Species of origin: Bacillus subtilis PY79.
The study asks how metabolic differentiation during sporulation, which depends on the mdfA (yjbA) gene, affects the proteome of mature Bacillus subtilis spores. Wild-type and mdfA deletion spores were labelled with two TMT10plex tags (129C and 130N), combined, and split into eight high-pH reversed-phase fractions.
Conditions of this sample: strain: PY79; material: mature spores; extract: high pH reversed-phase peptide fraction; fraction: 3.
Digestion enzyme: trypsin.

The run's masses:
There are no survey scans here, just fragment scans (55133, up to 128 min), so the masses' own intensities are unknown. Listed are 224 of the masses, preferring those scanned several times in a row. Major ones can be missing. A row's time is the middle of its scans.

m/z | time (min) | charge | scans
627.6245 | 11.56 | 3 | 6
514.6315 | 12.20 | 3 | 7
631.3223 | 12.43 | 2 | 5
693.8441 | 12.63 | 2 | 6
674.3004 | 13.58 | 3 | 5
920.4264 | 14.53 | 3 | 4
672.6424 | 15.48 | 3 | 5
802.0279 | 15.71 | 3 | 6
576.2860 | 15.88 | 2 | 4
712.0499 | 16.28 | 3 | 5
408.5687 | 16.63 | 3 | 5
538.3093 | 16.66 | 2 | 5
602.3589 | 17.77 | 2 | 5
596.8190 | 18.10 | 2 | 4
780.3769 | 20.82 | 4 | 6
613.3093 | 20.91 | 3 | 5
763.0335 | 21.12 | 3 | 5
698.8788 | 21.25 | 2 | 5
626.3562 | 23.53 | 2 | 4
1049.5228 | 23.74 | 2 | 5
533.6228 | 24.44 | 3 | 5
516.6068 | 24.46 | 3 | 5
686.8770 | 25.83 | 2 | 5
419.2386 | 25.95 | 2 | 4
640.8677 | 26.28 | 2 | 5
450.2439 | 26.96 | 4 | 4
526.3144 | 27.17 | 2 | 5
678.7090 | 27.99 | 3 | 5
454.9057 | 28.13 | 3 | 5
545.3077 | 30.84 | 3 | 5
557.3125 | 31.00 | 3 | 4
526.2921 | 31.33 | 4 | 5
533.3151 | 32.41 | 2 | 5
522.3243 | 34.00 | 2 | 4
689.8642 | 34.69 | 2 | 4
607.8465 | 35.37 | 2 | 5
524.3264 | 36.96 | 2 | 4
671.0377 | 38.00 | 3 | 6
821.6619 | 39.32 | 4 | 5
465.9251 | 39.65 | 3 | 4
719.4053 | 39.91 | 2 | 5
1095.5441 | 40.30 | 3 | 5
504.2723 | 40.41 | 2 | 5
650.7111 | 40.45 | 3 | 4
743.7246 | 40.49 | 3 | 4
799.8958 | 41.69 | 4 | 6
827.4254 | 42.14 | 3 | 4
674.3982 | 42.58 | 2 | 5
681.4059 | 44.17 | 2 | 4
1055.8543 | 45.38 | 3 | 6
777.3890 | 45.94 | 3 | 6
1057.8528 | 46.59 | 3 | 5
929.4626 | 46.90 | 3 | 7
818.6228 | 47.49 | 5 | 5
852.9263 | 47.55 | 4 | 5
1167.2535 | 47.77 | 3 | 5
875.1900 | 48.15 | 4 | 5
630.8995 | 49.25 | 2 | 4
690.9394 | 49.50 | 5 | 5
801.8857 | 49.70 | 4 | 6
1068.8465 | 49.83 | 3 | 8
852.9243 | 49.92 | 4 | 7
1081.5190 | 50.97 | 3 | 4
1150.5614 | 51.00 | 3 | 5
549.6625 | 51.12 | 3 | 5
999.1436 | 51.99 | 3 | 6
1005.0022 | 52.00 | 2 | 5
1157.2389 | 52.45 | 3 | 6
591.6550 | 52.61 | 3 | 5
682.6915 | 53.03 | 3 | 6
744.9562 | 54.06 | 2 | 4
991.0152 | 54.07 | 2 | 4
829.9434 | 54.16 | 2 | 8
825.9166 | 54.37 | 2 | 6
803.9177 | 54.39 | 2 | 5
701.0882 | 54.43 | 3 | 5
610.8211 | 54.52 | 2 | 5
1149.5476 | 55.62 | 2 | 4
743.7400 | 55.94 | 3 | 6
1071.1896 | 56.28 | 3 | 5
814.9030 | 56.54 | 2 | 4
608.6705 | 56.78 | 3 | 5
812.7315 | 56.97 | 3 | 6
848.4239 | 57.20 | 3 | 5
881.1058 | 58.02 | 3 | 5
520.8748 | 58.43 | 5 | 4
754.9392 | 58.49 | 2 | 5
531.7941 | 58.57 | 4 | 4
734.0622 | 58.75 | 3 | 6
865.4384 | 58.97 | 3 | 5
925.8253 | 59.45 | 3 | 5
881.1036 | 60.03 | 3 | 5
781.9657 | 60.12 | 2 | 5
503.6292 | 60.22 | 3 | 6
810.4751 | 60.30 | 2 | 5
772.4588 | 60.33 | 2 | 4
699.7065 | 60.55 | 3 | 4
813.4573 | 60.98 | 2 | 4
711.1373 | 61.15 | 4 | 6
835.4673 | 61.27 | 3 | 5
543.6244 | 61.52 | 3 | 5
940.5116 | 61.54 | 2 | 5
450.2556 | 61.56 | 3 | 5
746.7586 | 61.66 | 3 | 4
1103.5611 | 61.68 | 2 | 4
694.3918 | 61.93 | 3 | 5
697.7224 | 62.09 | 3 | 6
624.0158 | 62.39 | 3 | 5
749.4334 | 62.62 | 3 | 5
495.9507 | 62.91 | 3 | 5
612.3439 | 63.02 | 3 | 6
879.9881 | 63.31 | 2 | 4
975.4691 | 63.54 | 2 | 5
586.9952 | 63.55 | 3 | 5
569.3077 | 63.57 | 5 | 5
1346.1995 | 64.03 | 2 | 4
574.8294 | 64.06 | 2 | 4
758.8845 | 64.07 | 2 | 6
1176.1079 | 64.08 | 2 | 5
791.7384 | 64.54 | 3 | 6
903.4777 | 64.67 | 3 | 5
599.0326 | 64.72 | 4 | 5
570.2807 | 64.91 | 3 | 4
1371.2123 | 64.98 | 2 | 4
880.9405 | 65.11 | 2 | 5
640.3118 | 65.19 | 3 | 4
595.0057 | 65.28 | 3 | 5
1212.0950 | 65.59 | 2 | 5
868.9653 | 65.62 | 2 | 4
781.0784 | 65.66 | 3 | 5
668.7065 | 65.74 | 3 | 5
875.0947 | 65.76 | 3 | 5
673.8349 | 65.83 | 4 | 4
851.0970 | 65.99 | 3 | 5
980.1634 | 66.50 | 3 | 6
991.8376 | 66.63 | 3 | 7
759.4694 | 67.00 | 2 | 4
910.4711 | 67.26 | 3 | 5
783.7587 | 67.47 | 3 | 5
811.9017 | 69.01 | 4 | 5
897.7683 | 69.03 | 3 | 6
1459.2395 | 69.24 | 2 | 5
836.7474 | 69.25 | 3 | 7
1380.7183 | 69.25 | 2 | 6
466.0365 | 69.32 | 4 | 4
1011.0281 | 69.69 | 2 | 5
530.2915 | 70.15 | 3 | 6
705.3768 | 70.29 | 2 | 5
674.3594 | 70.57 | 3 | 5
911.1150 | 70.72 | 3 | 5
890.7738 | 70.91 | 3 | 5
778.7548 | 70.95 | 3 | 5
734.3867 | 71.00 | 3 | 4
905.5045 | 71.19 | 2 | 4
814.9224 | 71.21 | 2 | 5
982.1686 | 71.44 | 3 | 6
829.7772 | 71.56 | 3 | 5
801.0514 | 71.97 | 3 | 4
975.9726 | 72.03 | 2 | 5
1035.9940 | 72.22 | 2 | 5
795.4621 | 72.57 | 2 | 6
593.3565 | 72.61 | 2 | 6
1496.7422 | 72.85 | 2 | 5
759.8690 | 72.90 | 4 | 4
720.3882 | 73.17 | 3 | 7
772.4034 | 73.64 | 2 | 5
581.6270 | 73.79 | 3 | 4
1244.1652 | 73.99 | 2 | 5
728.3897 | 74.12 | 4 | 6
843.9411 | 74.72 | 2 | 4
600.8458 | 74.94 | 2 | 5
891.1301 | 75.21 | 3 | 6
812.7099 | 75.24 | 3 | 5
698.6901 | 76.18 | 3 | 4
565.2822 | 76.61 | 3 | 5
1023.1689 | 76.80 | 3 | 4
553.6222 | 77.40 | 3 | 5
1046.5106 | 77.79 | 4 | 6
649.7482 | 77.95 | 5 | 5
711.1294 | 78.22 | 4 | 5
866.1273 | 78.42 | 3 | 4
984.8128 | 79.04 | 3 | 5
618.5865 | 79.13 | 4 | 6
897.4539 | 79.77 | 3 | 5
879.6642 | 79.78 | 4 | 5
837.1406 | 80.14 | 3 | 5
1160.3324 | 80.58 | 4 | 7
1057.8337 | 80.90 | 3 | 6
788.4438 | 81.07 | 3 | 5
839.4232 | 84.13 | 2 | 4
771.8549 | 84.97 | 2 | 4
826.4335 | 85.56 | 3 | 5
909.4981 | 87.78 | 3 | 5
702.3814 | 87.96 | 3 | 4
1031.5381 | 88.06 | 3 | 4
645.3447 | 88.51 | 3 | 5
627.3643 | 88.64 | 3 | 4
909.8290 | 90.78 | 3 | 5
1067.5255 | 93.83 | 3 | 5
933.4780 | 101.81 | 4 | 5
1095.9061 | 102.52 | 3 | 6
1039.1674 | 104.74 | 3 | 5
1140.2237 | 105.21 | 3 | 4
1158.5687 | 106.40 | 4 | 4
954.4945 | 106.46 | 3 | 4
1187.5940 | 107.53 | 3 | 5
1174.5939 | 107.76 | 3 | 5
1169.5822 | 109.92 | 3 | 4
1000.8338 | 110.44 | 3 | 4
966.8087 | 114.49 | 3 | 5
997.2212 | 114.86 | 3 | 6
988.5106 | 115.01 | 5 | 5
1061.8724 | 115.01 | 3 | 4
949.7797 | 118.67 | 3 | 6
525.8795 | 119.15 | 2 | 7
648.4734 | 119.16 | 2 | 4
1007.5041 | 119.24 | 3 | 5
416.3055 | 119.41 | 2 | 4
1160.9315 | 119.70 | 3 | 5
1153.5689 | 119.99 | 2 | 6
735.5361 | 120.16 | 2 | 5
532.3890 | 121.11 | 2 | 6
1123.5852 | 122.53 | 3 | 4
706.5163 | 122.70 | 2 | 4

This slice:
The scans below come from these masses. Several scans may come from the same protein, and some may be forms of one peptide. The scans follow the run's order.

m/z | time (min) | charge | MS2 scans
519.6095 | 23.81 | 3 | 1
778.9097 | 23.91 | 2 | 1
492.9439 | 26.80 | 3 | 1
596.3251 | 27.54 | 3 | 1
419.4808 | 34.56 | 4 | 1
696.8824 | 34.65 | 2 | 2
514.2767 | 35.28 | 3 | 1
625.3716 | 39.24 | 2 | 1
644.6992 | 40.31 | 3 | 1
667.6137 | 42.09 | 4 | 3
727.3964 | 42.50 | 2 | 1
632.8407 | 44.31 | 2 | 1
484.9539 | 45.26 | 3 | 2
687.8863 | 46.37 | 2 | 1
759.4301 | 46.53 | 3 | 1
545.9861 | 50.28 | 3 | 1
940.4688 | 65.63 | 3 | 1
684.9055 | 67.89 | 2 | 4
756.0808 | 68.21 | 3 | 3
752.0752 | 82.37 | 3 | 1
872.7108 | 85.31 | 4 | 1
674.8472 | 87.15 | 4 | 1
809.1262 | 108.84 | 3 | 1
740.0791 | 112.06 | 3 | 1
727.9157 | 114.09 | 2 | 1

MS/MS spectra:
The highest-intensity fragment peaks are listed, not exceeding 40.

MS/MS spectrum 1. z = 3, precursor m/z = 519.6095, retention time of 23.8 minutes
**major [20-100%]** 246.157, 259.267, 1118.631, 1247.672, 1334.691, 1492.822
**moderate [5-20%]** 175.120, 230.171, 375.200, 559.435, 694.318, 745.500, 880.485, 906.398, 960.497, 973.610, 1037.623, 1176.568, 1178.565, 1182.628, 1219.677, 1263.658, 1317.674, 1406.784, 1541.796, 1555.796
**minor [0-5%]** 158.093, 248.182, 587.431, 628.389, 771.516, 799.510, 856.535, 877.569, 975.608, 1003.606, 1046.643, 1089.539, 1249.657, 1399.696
Peak assignments: 175.120 = y1+ +R, 246.157 = y2+ +A, 375.200 = y3+ +E, 694.318 = y6+ +GFD, 587.431 = b1+ +(+229.16)-K(+229.16), 1182.628 = b6+, 158.093 = y1-NH3+, 906.398 = y8-CH4SO+, 799.510 = b3-CH4SO+, 856.535 = b4-CH4SO+, 1003.606 = b5-CH4SO+, 1118.631 = b6-CH4SO+, 1247.672 = b7-CH4SO+, 559.435 = a1+, 230.171 = whole tag
Peptide: (+229.16)-K(+229.16)M(+15.99)EGFDEAR
Estimated probability: 0.90

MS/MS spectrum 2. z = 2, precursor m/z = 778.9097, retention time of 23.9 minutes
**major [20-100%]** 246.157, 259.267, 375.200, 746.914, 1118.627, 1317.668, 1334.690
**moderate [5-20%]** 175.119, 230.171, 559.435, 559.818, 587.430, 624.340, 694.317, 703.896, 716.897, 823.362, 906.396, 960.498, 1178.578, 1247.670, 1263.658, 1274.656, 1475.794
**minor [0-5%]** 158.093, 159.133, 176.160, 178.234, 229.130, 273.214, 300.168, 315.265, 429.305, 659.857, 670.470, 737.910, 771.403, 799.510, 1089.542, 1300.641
The same neutral mass as scan 1, in a different charge state and at about the same time. Recurring here: scan 1's b1+, y1+, y2+, y3+ and y6+.
Peak assignments: 175.119 = y1+ +R, 246.157 = y2+ +A, 375.200 = y3+ +E, 694.317 = y6+ +GFD, 823.362 = y7+ +E, 587.430 = b1+ +(+229.16)-K(+229.16), 158.093 = y1-NH3+, 229.130 = y2-NH3+, 906.396 = y8-CH4SO+, 670.470 = b2-CH4SO+, 799.510 = b3-CH4SO+, 1118.627 = b6-CH4SO+, 1247.670 = b7-CH4SO+, 559.435 = a1+, 746.914 = p-CH4SO++, 230.171 = whole tag
Peptide: (+229.16)-K(+229.16)M(+15.99)EGFDEAR
Estimated probability: 0.99

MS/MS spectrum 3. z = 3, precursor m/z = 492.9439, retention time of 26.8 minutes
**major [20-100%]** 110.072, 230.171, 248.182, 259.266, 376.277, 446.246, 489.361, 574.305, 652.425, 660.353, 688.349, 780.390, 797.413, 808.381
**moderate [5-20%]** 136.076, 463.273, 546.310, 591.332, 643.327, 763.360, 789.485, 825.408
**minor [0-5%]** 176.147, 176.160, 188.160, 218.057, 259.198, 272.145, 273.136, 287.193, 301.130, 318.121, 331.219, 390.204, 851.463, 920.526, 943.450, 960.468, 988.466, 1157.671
Peak assignments: 376.277 = y1+ +K(+229.16), 489.361 = y2+ +L, 652.425 = y3+ +Y, 789.485 = y4+ +H, 331.219 = b1+ +(+229.16)-T, 446.246 = b2+ +D, 574.305 = b3+ +Q, 688.349 = b4+ +N, 825.408 = b5+ +H, 988.466 = b6+ +Y, 808.381 = b5-NH3+, 546.310 = a3+, 660.353 = a4+, 797.413 = a5+, 273.136 = internal HY-CO, 301.130 = internal HY, 110.072 = H immonium, 136.076 = Y immonium, 230.171 = whole tag
Peptide: (+229.16)-TDQNHYLK(+229.16)
Estimated probability: 0.99

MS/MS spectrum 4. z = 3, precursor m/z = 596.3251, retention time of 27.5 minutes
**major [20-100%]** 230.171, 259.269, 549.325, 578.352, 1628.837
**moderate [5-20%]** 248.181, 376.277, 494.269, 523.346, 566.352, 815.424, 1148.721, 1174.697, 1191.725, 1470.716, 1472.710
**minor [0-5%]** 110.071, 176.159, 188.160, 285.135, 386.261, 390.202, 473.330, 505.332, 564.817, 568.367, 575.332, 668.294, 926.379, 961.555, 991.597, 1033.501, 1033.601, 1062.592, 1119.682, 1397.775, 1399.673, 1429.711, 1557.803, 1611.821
Peak assignments: 376.277 = y1+ +K(+229.16), 1119.682 = y6+, 1397.775 = y8+ +YD, 390.202 = b1+ +(+229.16)-C(+57.02), 668.294 = b3+ +YD, 926.379 = b5+ +EE, 230.171 = whole tag
Peptide: (+229.16)-C(+57.02)YDEEAGK(+229.16)K(+229.16)
Estimated probability: 0.90

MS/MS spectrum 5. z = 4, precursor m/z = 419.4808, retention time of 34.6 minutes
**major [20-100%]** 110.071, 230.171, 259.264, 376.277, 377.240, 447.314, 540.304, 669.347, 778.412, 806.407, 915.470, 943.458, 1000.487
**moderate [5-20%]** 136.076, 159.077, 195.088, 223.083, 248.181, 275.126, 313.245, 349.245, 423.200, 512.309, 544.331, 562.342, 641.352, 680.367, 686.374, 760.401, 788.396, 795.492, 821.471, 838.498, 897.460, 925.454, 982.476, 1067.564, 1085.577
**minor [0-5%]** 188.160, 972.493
Peak assignments: 376.277 = y1+ +K(+229.16), 447.314 = y2+ +A, 562.342 = y3+ +D, 377.240 = b1+ +(+229.16)-F, 540.304 = b2+ +Y, 669.347 = b3+ +E, 806.407 = b4+ +H, 943.458 = b5+ +H, 1000.487 = b6+ +G, 544.331 = y3-H2O+, 788.396 = b4-H2O+, 925.454 = b5-H2O+, 982.476 = b6-H2O+, 349.245 = a1+, 512.309 = a2+, 641.352 = a3+, 778.412 = a4+, 915.470 = a5+, 972.493 = a6+, 195.088 = internal HG, 275.126 = internal HH, 423.200 = internal HGID, 110.071 = H immonium, 136.076 = Y immonium, 230.171 = whole tag
Peptide: (+229.16)-FYEHHGIDAK(+229.16)
Estimated probability: 0.99

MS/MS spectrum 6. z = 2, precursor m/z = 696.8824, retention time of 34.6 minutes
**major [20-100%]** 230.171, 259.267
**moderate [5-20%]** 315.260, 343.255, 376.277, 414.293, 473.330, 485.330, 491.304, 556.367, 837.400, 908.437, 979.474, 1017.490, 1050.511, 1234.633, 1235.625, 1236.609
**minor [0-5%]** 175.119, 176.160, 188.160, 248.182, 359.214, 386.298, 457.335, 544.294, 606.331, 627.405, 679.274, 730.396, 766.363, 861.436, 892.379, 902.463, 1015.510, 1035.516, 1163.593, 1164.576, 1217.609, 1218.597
Peak assignments: 376.277 = y1+ +K(+229.16), 491.304 = y2+ +D, 606.331 = y3+ +D, 766.363 = y4+ +C(+57.02), 837.400 = y5+ +A, 908.437 = y6+ +A, 979.474 = y7+ +A, 1050.511 = y8+ +A, 343.255 = b1+ +(+229.16)-I, 414.293 = b2+ +A, 485.330 = b3+ +A, 556.367 = b4+ +A, 627.405 = b5+ +A, 902.463 = b7+ +C(+57.02)D, 1017.490 = b8+ +D, 315.260 = a1+, 386.298 = a2+, 457.335 = a3+, 230.171 = whole tag
Peptide: (+229.16)-IAAAAC(+57.02)DDK(+229.16)
Estimated probability: 0.99

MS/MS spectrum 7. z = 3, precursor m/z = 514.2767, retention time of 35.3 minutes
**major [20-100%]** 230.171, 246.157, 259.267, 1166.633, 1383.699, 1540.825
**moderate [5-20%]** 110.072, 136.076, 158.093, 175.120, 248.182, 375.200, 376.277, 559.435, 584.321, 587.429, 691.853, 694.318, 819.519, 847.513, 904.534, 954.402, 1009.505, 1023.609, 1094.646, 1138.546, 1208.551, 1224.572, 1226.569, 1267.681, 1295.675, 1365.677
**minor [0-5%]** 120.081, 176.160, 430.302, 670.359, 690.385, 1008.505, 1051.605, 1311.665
Relative to scan 2, the neutral mass is about 16.00 Da lighter. The peaks in common include that scan's b1+, y1+, y2+, y3+ and y6+.
Peak assignments: 175.120 = y1+ +R, 246.157 = y2+ +A, 375.200 = y3+ +E, 694.318 = y6+ +GFD, 954.402 = y8+ +ME, 587.429 = b1+ +(+229.16)-K(+229.16), 847.513 = b3+ +ME, 904.534 = b4+ +G, 1051.605 = b5+ +F, 1166.633 = b6+ +D, 1295.675 = b7+ +E, 158.093 = y1-NH3+, 559.435 = a1+, 819.519 = a3+, 1023.609 = a5+, 1267.681 = a7+, 1540.825 = p+, 120.081 = F immonium, 230.171 = whole tag
Peptide: (+229.16)-K(+229.16)MEGFDEAR
Estimated probability: 0.99

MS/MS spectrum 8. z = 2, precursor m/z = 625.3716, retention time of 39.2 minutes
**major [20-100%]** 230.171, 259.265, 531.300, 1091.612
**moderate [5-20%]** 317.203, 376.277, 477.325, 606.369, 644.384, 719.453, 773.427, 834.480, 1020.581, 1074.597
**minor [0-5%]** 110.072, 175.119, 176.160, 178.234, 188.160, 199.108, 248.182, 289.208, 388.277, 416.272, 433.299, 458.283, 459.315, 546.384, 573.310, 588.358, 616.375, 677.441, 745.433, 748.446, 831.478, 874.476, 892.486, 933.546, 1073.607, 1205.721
Peak assignments: 376.277 = y1+ +K(+229.16), 477.325 = y2+ +T, 606.369 = y3+ +E, 719.453 = y4+ +I, 834.480 = y5+ +D, 933.546 = y6+ +V, 317.203 = b1+ +(+229.16)-S, 416.272 = b2+ +V, 531.300 = b3+ +D, 644.384 = b4+ +I, 773.427 = b5+ +E, 874.476 = b6+ +T, 459.315 = y2-H2O+, 588.358 = y3-H2O+, 289.208 = a1+, 388.277 = a2+, 745.433 = a5+, 616.375 = p-H2O++, 230.171 = whole tag
Peptide: (+229.16)-SVDIETK(+229.16)
Estimated probability: 0.99

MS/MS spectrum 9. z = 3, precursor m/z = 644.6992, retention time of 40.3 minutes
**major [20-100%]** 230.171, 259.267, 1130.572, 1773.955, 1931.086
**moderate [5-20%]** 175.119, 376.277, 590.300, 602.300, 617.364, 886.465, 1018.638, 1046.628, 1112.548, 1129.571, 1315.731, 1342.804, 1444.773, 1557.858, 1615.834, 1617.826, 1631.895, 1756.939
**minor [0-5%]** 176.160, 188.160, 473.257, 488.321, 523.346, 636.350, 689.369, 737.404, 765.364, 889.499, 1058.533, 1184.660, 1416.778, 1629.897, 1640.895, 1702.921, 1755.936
Peak assignments: 175.119 = y1+ +R, 488.321 = y4+ +LTV, 617.364 = y5+ +E, 886.465 = y8+ +PGD, 1342.804 = y10+ +VK(+229.16), 1631.895 = y13+ +SSD, 590.300 = b4+, 689.369 = b5+ +V, 1046.628 = b6+ +K(+229.16), 1315.731 = b9+ +PGD, 1444.773 = b10+ +E, 1557.858 = b11+ +L, 1640.895 = b12-H2O+, 1018.638 = a6+, 1416.778 = a10+, 230.171 = whole tag
Peptide: (+229.16)-ASSDVK(+229.16)PGDELTVR
Estimated probability: 0.99

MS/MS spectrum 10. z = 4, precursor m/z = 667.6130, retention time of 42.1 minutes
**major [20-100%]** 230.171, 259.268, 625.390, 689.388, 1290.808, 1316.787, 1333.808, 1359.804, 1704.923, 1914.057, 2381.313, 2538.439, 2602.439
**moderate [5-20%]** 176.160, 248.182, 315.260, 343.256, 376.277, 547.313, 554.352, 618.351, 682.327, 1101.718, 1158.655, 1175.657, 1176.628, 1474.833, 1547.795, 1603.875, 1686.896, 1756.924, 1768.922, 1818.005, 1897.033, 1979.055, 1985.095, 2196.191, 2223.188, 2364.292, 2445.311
Peak assignments: 1768.922 = y10+, 1979.055 = y12+ +PI, 343.256 = b1+ +(+229.16)-I, 547.313 = b3+ +M(+15.99)G, 618.351 = b4+ +A, 689.388 = b5+ +A, 1101.718 = y5-CH4SO+, 1359.804 = y7-CH4SO+, 1474.833 = y8-CH4SO+, 1603.875 = y9-CH4SO+, 1704.923 = y10-CH4SO+, 1818.005 = y11-CH4SO+, 554.352 = b4-CH4SO+, 625.390 = b5-CH4SO+, 315.260 = a1+, 230.171 = whole tag
Peptide: (+229.16)-IM(+15.99)GAAPITEDEEK(+229.16)EM(+15.99)K(+229.16)R
Estimated probability: 0.90

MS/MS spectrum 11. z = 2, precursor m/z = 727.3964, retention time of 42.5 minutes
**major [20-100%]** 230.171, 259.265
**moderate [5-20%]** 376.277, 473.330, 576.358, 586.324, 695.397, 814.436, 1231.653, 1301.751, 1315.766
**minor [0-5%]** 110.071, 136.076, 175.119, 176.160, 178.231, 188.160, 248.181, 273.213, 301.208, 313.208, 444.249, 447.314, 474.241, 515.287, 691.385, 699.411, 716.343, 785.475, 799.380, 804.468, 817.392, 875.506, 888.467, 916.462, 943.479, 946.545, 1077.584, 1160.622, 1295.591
Peak assignments: 376.277 = y1+ +K(+229.16), 447.314 = y2+ +A, 576.358 = y3+ +E, 691.385 = y4+ +D, 804.468 = y5+ +I, 875.506 = y6+ +A, 946.545 = y7+ +A, 1077.584 = y8+ +M, 444.249 = b2-CH4SO+, 515.287 = b3-CH4SO+, 586.324 = b4-CH4SO+, 699.411 = b5-CH4SO+, 814.436 = b6-CH4SO+, 943.479 = b7-CH4SO+, 695.397 = p-CH4SO++, 230.171 = whole tag
Peptide: (+229.16)-M(+15.99)MAAIDEAK(+229.16)
Estimated probability: 0.85
Other possibilities: something else - 0.15
Probably co-isolated: (+229.16)-EDNQTVYGMQPSQPK(+229.16) [z=3] - 473.330 = y2+, 474.241 = b2+, 716.343 = b4+, 785.475 = y5+, 817.392 = b5+, 916.462 = b6+

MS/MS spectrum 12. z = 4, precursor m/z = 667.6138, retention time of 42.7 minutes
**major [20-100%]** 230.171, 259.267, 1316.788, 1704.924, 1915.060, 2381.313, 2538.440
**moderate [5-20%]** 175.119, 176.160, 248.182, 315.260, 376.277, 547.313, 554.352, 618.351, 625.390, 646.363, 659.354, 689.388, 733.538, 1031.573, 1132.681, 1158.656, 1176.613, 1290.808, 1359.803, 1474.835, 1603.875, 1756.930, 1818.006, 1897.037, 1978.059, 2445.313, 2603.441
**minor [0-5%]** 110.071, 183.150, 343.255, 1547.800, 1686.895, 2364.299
Same precursor as scan 10. Recurring here: that scan's b1+, b3+, b4+ and b5+.
Peak assignments: 175.119 = y1+ +R, 343.255 = b1+ +(+229.16)-I, 547.313 = b3+ +M(+15.99)G, 618.351 = b4+ +A, 689.388 = b5+ +A, 1359.803 = y7-CH4SO+, 1474.835 = y8-CH4SO+, 1603.875 = y9-CH4SO+, 1704.924 = y10-CH4SO+, 1818.006 = y11-CH4SO+, 1915.060 = y12-CH4SO+, 554.352 = b4-CH4SO+, 625.390 = b5-CH4SO+, 315.260 = a1+, 230.171 = whole tag
Peptide: (+229.16)-IM(+15.99)GAAPITEDEEK(+229.16)EM(+15.99)K(+229.16)R
Estimated probability: 0.90

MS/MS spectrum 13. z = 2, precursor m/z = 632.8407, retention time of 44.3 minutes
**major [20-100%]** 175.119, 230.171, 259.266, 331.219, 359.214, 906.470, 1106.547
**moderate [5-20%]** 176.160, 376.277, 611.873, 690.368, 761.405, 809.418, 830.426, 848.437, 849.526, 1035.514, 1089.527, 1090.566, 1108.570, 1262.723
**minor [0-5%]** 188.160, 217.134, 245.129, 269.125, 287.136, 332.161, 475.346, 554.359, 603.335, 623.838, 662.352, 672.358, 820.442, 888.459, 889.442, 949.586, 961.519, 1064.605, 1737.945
Peak assignments: 175.119 = y1+ +R, 662.352 = y6+, 809.418 = y7+ +F, 906.470 = y8+ +P, 359.214 = b1+ +(+229.16)-E, 603.335 = b3+ +PF, 690.368 = b4+ +S, 761.405 = b5+ +A, 848.437 = b6+ +S, 961.519 = b7+ +I, 1090.566 = b8+ +E, 287.136 = y2-NH3+, 888.459 = y8-H2O+, 889.442 = y8-NH3+, 672.358 = b4-H2O+, 830.426 = b6-H2O+, 331.219 = a1+, 820.442 = a6+, 623.838 = p-H2O++, 217.134 = internal PF-CO, 245.129 = internal PF, 332.161 = internal PFS, 230.171 = whole tag
Peptide: (+229.16)-EPFSASIER
Estimated probability: 0.99

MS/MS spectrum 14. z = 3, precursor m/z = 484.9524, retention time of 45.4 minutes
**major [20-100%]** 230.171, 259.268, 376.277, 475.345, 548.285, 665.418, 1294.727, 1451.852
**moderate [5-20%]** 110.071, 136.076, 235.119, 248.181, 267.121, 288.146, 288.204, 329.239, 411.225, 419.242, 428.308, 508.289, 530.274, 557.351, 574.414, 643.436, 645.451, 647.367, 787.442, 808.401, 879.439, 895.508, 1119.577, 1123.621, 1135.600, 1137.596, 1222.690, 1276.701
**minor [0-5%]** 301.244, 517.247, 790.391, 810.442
Peak assignments: 376.277 = y1+ +K(+229.16), 475.345 = y2+ +V, 574.414 = y3+ +V, 645.451 = y4+ +A, 235.119 = b2+ +HP, 419.242 = b4+ +AL, 548.285 = b5+ +E, 808.401 = b7+ +PY, 879.439 = b8+ +A, 288.146 = b3-H2O+, 530.274 = b5-H2O+, 790.391 = b7-H2O+, 411.225 = internal PALE, 110.071 = H immonium, 136.076 = Y immonium, 230.171 = whole tag
Peptide: HPALEPYAVVK(+229.16)
Estimated probability: 0.99

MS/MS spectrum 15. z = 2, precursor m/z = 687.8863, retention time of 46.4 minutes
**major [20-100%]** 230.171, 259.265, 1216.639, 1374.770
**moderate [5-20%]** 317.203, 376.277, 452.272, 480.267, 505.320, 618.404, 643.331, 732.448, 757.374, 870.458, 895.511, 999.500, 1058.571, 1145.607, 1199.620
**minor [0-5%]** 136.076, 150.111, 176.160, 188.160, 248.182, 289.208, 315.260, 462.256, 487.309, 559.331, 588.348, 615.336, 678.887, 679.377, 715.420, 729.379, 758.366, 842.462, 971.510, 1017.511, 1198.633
Peak assignments: 376.277 = y1+ +K(+229.16), 505.320 = y2+ +E, 618.404 = y3+ +L, 732.448 = y4+ +N, 895.511 = y5+ +Y, 1058.571 = y6+ +Y, 317.203 = b1+ +(+229.16)-S, 480.267 = b2+ +Y, 643.331 = b3+ +Y, 757.374 = b4+ +N, 870.458 = b5+ +L, 999.500 = b6+ +E, 487.309 = y2-H2O+, 715.420 = y4-NH3+, 462.256 = b2-H2O+, 289.208 = a1+, 452.272 = a2+, 615.336 = a3+, 729.379 = a4+, 842.462 = a5+, 971.510 = a6+, 678.887 = p-H2O++, 679.377 = p-NH3++, 1374.770 = p+, 136.076 = Y immonium, 230.171 = whole tag
Peptide: (+229.16)-SYYNLEK(+229.16)
Estimated probability: 0.99

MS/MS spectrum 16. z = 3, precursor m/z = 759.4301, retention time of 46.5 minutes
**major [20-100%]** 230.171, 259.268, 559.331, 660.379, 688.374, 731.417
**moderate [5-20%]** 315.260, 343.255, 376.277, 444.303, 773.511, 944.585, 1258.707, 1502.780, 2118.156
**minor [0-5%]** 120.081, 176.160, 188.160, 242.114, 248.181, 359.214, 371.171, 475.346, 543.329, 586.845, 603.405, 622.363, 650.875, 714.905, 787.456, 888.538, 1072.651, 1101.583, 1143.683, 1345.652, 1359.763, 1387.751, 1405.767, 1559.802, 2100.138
Peak assignments: 376.277 = y1+ +K(+229.16), 475.346 = y2+ +V, 603.405 = y3+ +Q, 773.511 = y5+ +GI, 888.538 = y6+ +N(+0.98), 359.214 = b1+ +(+229.16)-E, 944.585 = b4+ +IK(+229.16)D, 1072.651 = b5+ +Q, 1143.683 = b6+ +A, 1258.707 = b7+ +D, 1387.751 = b8+ +E, 1502.780 = b9+ +N(+0.98), 1559.802 = b10+ +G, 444.303 = a2+, 1359.763 = a8+, 230.171 = whole tag
Peptide: (+229.16)-EIK(+229.16)DQADEN(+0.98)GIQVK(+229.16) with an M+1 precursor
Estimated probability: 0.85
Other possibilities: something else - 0.15

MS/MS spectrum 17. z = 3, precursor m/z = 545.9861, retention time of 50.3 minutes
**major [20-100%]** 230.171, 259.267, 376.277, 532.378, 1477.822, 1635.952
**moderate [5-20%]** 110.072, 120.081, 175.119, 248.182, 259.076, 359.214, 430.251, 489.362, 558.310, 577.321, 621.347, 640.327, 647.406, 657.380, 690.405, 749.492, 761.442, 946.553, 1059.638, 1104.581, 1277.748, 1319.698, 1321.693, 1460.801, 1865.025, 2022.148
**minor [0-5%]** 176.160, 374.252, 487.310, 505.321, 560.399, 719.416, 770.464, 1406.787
Peak assignments: 175.119 = y1+ +R, 532.378 = y2+ +K(+229.16), 647.406 = y3+ +D, 946.553 = y6+ +AVE, 1059.638 = y7+ +I, 1277.748 = y9+ +AF, 359.214 = b1+ +(+229.16)-E, 430.251 = b2+ +A, 577.321 = b3+ +F, 690.405 = b4+ +I, 761.442 = b5+ +A, 1104.581 = b8+ +VED, 1635.952 = p+, 120.081 = F immonium, 230.171 = whole tag
Peptide: (+229.16)-EAFIAVEDK(+229.16)R
Estimated probability: 0.99

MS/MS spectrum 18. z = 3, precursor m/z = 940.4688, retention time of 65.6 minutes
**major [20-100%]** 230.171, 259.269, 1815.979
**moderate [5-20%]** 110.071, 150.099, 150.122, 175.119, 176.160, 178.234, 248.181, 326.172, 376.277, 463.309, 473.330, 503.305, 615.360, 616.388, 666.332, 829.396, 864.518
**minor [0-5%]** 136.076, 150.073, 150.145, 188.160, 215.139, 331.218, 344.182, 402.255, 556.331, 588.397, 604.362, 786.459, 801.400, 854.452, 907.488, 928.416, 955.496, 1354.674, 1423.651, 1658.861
Peak assignments: 376.277 = y1+ +K(+229.16), 604.362 = y3+ +NN, 864.518 = y5+ +FI, 666.332 = b4+, 829.396 = b5+ +Y, 331.218 = a1+, 801.400 = a5+, 136.076 = Y immonium, 230.171 = whole tag
Peptide: (+229.16)-EGSYYPGTDQNAEGSAVFINNK(+229.16)
Estimated probability: 0.60
Other possibilities: something else - 0.40

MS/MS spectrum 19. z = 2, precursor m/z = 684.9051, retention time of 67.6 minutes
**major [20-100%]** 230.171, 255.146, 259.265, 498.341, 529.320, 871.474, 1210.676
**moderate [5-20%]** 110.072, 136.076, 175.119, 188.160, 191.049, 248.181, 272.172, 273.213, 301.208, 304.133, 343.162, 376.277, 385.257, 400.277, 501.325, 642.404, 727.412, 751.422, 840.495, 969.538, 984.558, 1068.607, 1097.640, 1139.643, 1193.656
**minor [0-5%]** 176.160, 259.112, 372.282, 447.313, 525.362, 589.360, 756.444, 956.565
Peak assignments: 175.119 = y1+ +R, 272.172 = y2+ +P, 385.257 = y3+ +I, 498.341 = y4+ +I, 727.412 = y7+ +GGD, 840.495 = y8+ +I, 969.538 = y9+ +E, 1068.607 = y10+ +V, 301.208 = b1+ +(+229.16)-A, 400.277 = b2+ +V, 529.320 = b3+ +E, 642.404 = b4+ +I, 756.444 = b6+ +GG, 871.474 = b7+ +D, 984.558 = b8+ +I, 1097.640 = b9+ +I, 255.146 = y2-NH3+, 273.213 = a1+, 372.282 = a2+, 501.325 = a3+, 956.565 = a8+, 343.162 = internal IGGD, 230.171 = whole tag
Peptide: (+229.16)-AVEIGGDIIPR
Estimated probability: 0.99

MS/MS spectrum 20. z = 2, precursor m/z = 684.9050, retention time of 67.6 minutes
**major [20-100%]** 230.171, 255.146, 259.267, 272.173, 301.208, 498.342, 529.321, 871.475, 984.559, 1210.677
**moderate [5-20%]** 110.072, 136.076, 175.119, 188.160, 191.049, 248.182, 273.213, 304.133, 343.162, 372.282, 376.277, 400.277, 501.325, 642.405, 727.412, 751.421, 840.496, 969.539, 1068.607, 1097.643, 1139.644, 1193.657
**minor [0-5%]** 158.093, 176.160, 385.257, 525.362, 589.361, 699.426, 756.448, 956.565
Same precursor as scan 19 and at about the same time. The peaks in common include scan 19's y1+, y2+, y3+, y4+, y7+, y8+, y9+ and y10+.
Peak assignments: 175.119 = y1+ +R, 272.173 = y2+ +P, 385.257 = y3+ +I, 498.342 = y4+ +I, 727.412 = y7+ +GGD, 840.496 = y8+ +I, 969.539 = y9+ +E, 1068.607 = y10+ +V, 301.208 = b1+ +(+229.16)-A, 400.277 = b2+ +V, 529.321 = b3+ +E, 642.405 = b4+ +I, 699.426 = b5+ +G, 756.448 = b6+ +G, 871.475 = b7+ +D, 984.559 = b8+ +I, 1097.643 = b9+ +I, 158.093 = y1-NH3+, 255.146 = y2-NH3+, 273.213 = a1+, 372.282 = a2+, 501.325 = a3+, 956.565 = a8+, 343.162 = internal IGGD, 230.171 = whole tag
Peptide: (+229.16)-AVEIGGDIIPR
Estimated probability: 0.99

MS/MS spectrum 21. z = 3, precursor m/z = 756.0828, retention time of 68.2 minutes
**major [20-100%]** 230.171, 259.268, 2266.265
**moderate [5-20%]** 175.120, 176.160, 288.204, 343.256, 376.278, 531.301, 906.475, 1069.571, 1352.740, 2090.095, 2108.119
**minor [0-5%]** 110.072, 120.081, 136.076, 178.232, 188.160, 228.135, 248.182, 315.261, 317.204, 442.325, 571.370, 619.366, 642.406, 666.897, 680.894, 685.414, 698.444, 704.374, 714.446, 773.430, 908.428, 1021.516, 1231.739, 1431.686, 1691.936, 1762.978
Compared with scan 13, the neutral mass is about 1001.56 Da heavier. Recurring here: scan 13's y1+ and y8+. Shifted by that mass: scan 13's b4+ to 1691.936 (b11+ here), b5+ to 1762.978 (b12+ here).
Peak assignments: 175.120 = y1+ +R, 906.475 = y8+, 317.204 = b1+ +(+229.16)-S, 531.301 = b3+ +VD, 773.430 = b5+ +IE, 1231.739 = b7+ +TK(+229.16), 680.894 = b8++ +E, 1691.936 = b11+ +PFS, 1762.978 = b12+ +A, 120.081 = F immonium, 230.171 = whole tag
Peptide: (+229.16)-SVDIETK(+229.16)EPFSASIER
Estimated probability: 0.90

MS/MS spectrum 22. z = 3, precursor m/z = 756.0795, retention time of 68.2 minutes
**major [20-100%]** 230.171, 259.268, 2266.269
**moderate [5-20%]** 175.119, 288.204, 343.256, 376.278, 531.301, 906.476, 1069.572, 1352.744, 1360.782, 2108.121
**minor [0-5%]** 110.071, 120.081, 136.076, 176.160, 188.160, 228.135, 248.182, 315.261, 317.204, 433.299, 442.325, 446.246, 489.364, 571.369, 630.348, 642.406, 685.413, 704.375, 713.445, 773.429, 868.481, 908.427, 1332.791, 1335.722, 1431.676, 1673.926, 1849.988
The same precursor as scan 21 and at about the same time. The peaks in common include scan 21's b1+, b3+, b5+, y1+ and y8+.
Peak assignments: 175.119 = y1+ +R, 906.476 = y8+, 868.481 = y13++, 317.204 = b1+ +(+229.16)-S, 531.301 = b3+ +VD, 773.429 = b5+ +IE, 1360.782 = b8+ +TK(+229.16)E, 1849.988 = b13+, 1673.926 = b11-H2O+, 1332.791 = a8+, 120.081 = F immonium, 230.171 = whole tag
Peptide: (+229.16)-SVDIETK(+229.16)EPFSASIER
Estimated probability: 0.90

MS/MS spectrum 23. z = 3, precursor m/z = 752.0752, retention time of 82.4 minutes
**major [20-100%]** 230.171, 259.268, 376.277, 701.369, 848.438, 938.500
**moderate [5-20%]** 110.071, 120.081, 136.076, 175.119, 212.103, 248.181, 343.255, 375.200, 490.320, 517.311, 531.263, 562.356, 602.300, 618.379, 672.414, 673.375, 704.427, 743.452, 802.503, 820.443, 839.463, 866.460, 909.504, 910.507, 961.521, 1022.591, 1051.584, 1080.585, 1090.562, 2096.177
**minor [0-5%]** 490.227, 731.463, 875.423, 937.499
Peak assignments: 376.277 = y1+ +K(+229.16), 490.320 = y2+ +N, 618.379 = y3+ +Q, 731.463 = y4+ +I, 802.503 = y5+ +A, 531.263 = b3+ +(+229.16)-EGD, 602.300 = b4+ +A, 701.369 = b5+ +V, 848.438 = b6+ +F, 961.521 = b7+ +I, 910.507 = y14-H2O++, 673.375 = a5+, 820.443 = a6+, 120.081 = F immonium, 136.076 = Y immonium, 230.171 = whole tag
Peptide: (+229.16)-EGDAVFINVNYAIQNK(+229.16) with an M+1 precursor
Estimated probability: 0.90

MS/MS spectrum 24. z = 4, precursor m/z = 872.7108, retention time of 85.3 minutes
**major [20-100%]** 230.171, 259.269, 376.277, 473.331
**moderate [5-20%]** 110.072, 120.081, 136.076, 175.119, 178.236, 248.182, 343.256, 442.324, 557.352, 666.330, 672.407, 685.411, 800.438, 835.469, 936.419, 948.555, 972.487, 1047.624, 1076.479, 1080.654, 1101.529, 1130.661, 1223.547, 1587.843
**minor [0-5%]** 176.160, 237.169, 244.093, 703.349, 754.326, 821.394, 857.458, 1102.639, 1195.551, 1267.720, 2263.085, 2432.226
Peak assignments: 376.277 = y1+ +K(+229.16), 473.331 = y2+ +P, 237.169 = y2++, 343.256 = b1+ +(+229.16)-I, 442.324 = b2+ +V, 557.352 = b3+ +D, 685.411 = b4+ +Q, 136.076 = Y immonium, 230.171 = whole tag
Peptide: (+229.16)-IVDQNGDEVASLYTENREPVSINEIPK(+229.16)
Estimated probability: 0.90

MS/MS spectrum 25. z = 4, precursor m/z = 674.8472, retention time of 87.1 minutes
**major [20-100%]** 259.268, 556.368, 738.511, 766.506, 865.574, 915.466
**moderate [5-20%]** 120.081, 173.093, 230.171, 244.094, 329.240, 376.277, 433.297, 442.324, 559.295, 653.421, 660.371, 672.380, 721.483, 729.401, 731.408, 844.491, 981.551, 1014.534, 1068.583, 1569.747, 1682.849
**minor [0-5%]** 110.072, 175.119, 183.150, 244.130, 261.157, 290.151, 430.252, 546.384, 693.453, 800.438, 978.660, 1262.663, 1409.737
Peak assignments: 175.119 = y1+ +R, 660.371 = y6+, 731.408 = y7+ +A, 844.491 = y8+ +I, 981.551 = y9+ +H, 1068.583 = y10+ +S, 1262.663 = y12+ +GH, 1409.737 = y13+ +F, 1682.849 = y15+ +IC(+57.02), 430.252 = b2+ +(+229.16)-AE, 559.295 = b3+ +E, 672.380 = b4+ +L, 729.401 = b5+ +G, 800.438 = b6+ +A, 915.466 = b7+ +D, 1014.534 = b8+ +V, 244.094 = internal GAD, 110.072 = H immonium, 120.081 = F immonium, 230.171 = whole tag
Peptide: (+229.16)-AEELGADVIC(+57.02)FGHSHIAGSEVLR
Estimated probability: 0.99

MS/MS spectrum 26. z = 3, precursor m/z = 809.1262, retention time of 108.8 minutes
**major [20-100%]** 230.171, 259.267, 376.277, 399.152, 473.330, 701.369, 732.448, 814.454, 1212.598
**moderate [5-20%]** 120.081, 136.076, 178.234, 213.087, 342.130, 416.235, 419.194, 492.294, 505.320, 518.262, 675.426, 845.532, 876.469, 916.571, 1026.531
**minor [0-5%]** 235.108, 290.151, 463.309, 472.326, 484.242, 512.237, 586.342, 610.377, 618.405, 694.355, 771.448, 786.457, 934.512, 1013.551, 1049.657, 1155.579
Peak assignments: 376.277 = y1+ +K(+229.16), 505.320 = y2+ +E, 618.405 = y3+ +L, 675.426 = y4+ +G, 732.448 = y5+ +G, 845.532 = y6+ +L, 916.571 = y7+ +A, 416.235 = b2+ +(+229.16)-AN(+0.98), 586.342 = b4+ +GI, 701.369 = b5+ +D, 814.454 = b6+ +I, 1026.531 = b8+ +PD, 1155.579 = b9+ +E, 1212.598 = b10+ +G, 786.457 = a6+, 213.087 = internal PD, 342.130 = internal PDE, 399.152 = internal PDEG, 512.237 = internal PDEGL, 230.171 = whole tag
Peptide: (+229.16)-AN(+0.98)GIDIPDEGLALALGGLEK(+229.16)
Estimated probability: 0.98

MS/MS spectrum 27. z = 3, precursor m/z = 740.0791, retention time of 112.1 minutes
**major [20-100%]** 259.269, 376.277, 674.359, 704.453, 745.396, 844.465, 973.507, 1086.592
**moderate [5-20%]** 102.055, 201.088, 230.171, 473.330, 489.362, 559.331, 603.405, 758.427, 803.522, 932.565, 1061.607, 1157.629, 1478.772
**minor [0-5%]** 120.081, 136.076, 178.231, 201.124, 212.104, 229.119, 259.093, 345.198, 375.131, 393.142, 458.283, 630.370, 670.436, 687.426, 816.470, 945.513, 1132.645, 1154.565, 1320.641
Peak assignments: 376.277 = y1+ +K(+229.16), 489.362 = y2+ +L, 603.405 = y3+ +N, 704.453 = y4+ +T, 803.522 = y5+ +V, 932.565 = y6+ +E, 1061.607 = y7+ +E, 1132.645 = y8+ +A, 345.198 = b1+ +(+229.16)-D, 458.283 = b2+ +I, 559.331 = b3+ +T, 674.359 = b4+ +D, 745.396 = b5+ +A, 844.465 = b6+ +V, 973.507 = b7+ +E, 1086.592 = b8+ +L, 1157.629 = b9+ +A, 687.426 = y4-NH3+, 816.470 = a6+, 945.513 = a7+, 201.088 = internal AE, 201.124 = internal VT, 229.119 = internal VE, 259.093 = internal EE, 102.055 = E immonium, 230.171 = whole tag
Peptide: (+229.16)-DITDAVELAEEVTNLK(+229.16)
Estimated probability: 0.99

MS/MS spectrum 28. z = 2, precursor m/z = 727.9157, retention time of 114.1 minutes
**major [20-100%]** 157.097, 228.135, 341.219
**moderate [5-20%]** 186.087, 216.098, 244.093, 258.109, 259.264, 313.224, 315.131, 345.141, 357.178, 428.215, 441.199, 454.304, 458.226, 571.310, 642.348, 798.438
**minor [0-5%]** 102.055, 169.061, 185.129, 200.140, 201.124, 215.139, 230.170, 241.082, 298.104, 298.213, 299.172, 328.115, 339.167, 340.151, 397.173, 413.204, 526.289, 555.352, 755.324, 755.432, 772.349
Peak assignments: none made
Peptide: none found

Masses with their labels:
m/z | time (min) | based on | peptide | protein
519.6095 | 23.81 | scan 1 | (+229.16)-K(+229.16)M(+15.99)EGFDEAR | rsfS
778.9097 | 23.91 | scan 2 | (+229.16)-K(+229.16)M(+15.99)EGFDEAR | rsfS
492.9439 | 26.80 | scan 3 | (+229.16)-TDQNHYLK(+229.16) | pbpF
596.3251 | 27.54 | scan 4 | (+229.16)-C(+57.02)YDEEAGK(+229.16)K(+229.16) | aroC
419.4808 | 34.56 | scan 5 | (+229.16)-FYEHHGIDAK(+229.16) | pbpF
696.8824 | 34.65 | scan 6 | (+229.16)-IAAAAC(+57.02)DDK(+229.16) | rsfS
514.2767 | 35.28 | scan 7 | (+229.16)-K(+229.16)MEGFDEAR | rsfS
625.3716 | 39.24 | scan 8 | (+229.16)-SVDIETK(+229.16) | aroC
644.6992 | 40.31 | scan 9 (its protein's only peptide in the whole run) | (+229.16)-ASSDVK(+229.16)PGDELTVR | rqcP (rests on one peptide)
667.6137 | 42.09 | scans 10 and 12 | (+229.16)-IM(+15.99)GAAPITEDEEK(+229.16)EM(+15.99)K(+229.16)R | aroC
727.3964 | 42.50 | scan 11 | (+229.16)-M(+15.99)MAAIDEAK(+229.16) | aroC
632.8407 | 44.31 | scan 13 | (+229.16)-EPFSASIER | aroC
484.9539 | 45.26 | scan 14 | HPALEPYAVVK(+229.16) | ysnB
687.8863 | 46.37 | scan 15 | (+229.16)-SYYNLEK(+229.16) | rsfS
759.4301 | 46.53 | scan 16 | (+229.16)-EIK(+229.16)DQADEN(+0.98)GIQVK(+229.16) with an M+1 precursor | rsfS
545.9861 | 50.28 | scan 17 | (+229.16)-EAFIAVEDK(+229.16)R | pbpF
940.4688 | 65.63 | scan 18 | (+229.16)-EGSYYPGTDQNAEGSAVFINNK(+229.16) (uncertain) | pbpF, if the peptide is right
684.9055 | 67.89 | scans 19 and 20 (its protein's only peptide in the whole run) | (+229.16)-AVEIGGDIIPR | aroA (rests on one peptide)
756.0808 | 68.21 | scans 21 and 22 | (+229.16)-SVDIETK(+229.16)EPFSASIER | aroC
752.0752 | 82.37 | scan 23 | (+229.16)-EGDAVFINVNYAIQNK(+229.16) with an M+1 precursor | metQ
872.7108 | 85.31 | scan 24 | (+229.16)-IVDQNGDEVASLYTENREPVSINEIPK(+229.16) | pbpF
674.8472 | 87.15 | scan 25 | (+229.16)-AEELGADVIC(+57.02)FGHSHIAGSEVLR | ysnB
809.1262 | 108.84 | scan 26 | (+229.16)-AN(+0.98)GIDIPDEGLALALGGLEK(+229.16) | pbpF
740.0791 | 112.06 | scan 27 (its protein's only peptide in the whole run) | (+229.16)-DITDAVELAEEVTNLK(+229.16) | yqiR (rests on one peptide)
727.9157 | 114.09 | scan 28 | not assigned | -

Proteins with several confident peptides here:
- Scans 1, 2, 6, 7, 15 and 16: 4 peptides of Ribosomal silencing factor RsfS (rsfS, P54457). These scans cover residues 9-17, 54-76 and 96-102 of its 118 residues.
- Scans 3, 5, 17, 24 and 26: 5 peptides of Penicillin-binding protein 1F (pbpF, P38050). These scans cover residues 51-77, 81-100, 437-456 and 573-580 of its 714 residues. Scan 18 may belong here too.
- Scans 4, 8, 10, 11, 12, 13, 21 and 22: 6 peptides of Chorismate synthase (aroC, P31104). These scans cover residues 87-103, 193-210 and 324-339 of its 390 residues.
- Scans 14 and 25: 2 peptides of Probable metallophosphoesterase YsnB (ysnB, P94559). These scans cover residues 42-52 and 95-117 of its 169 residues.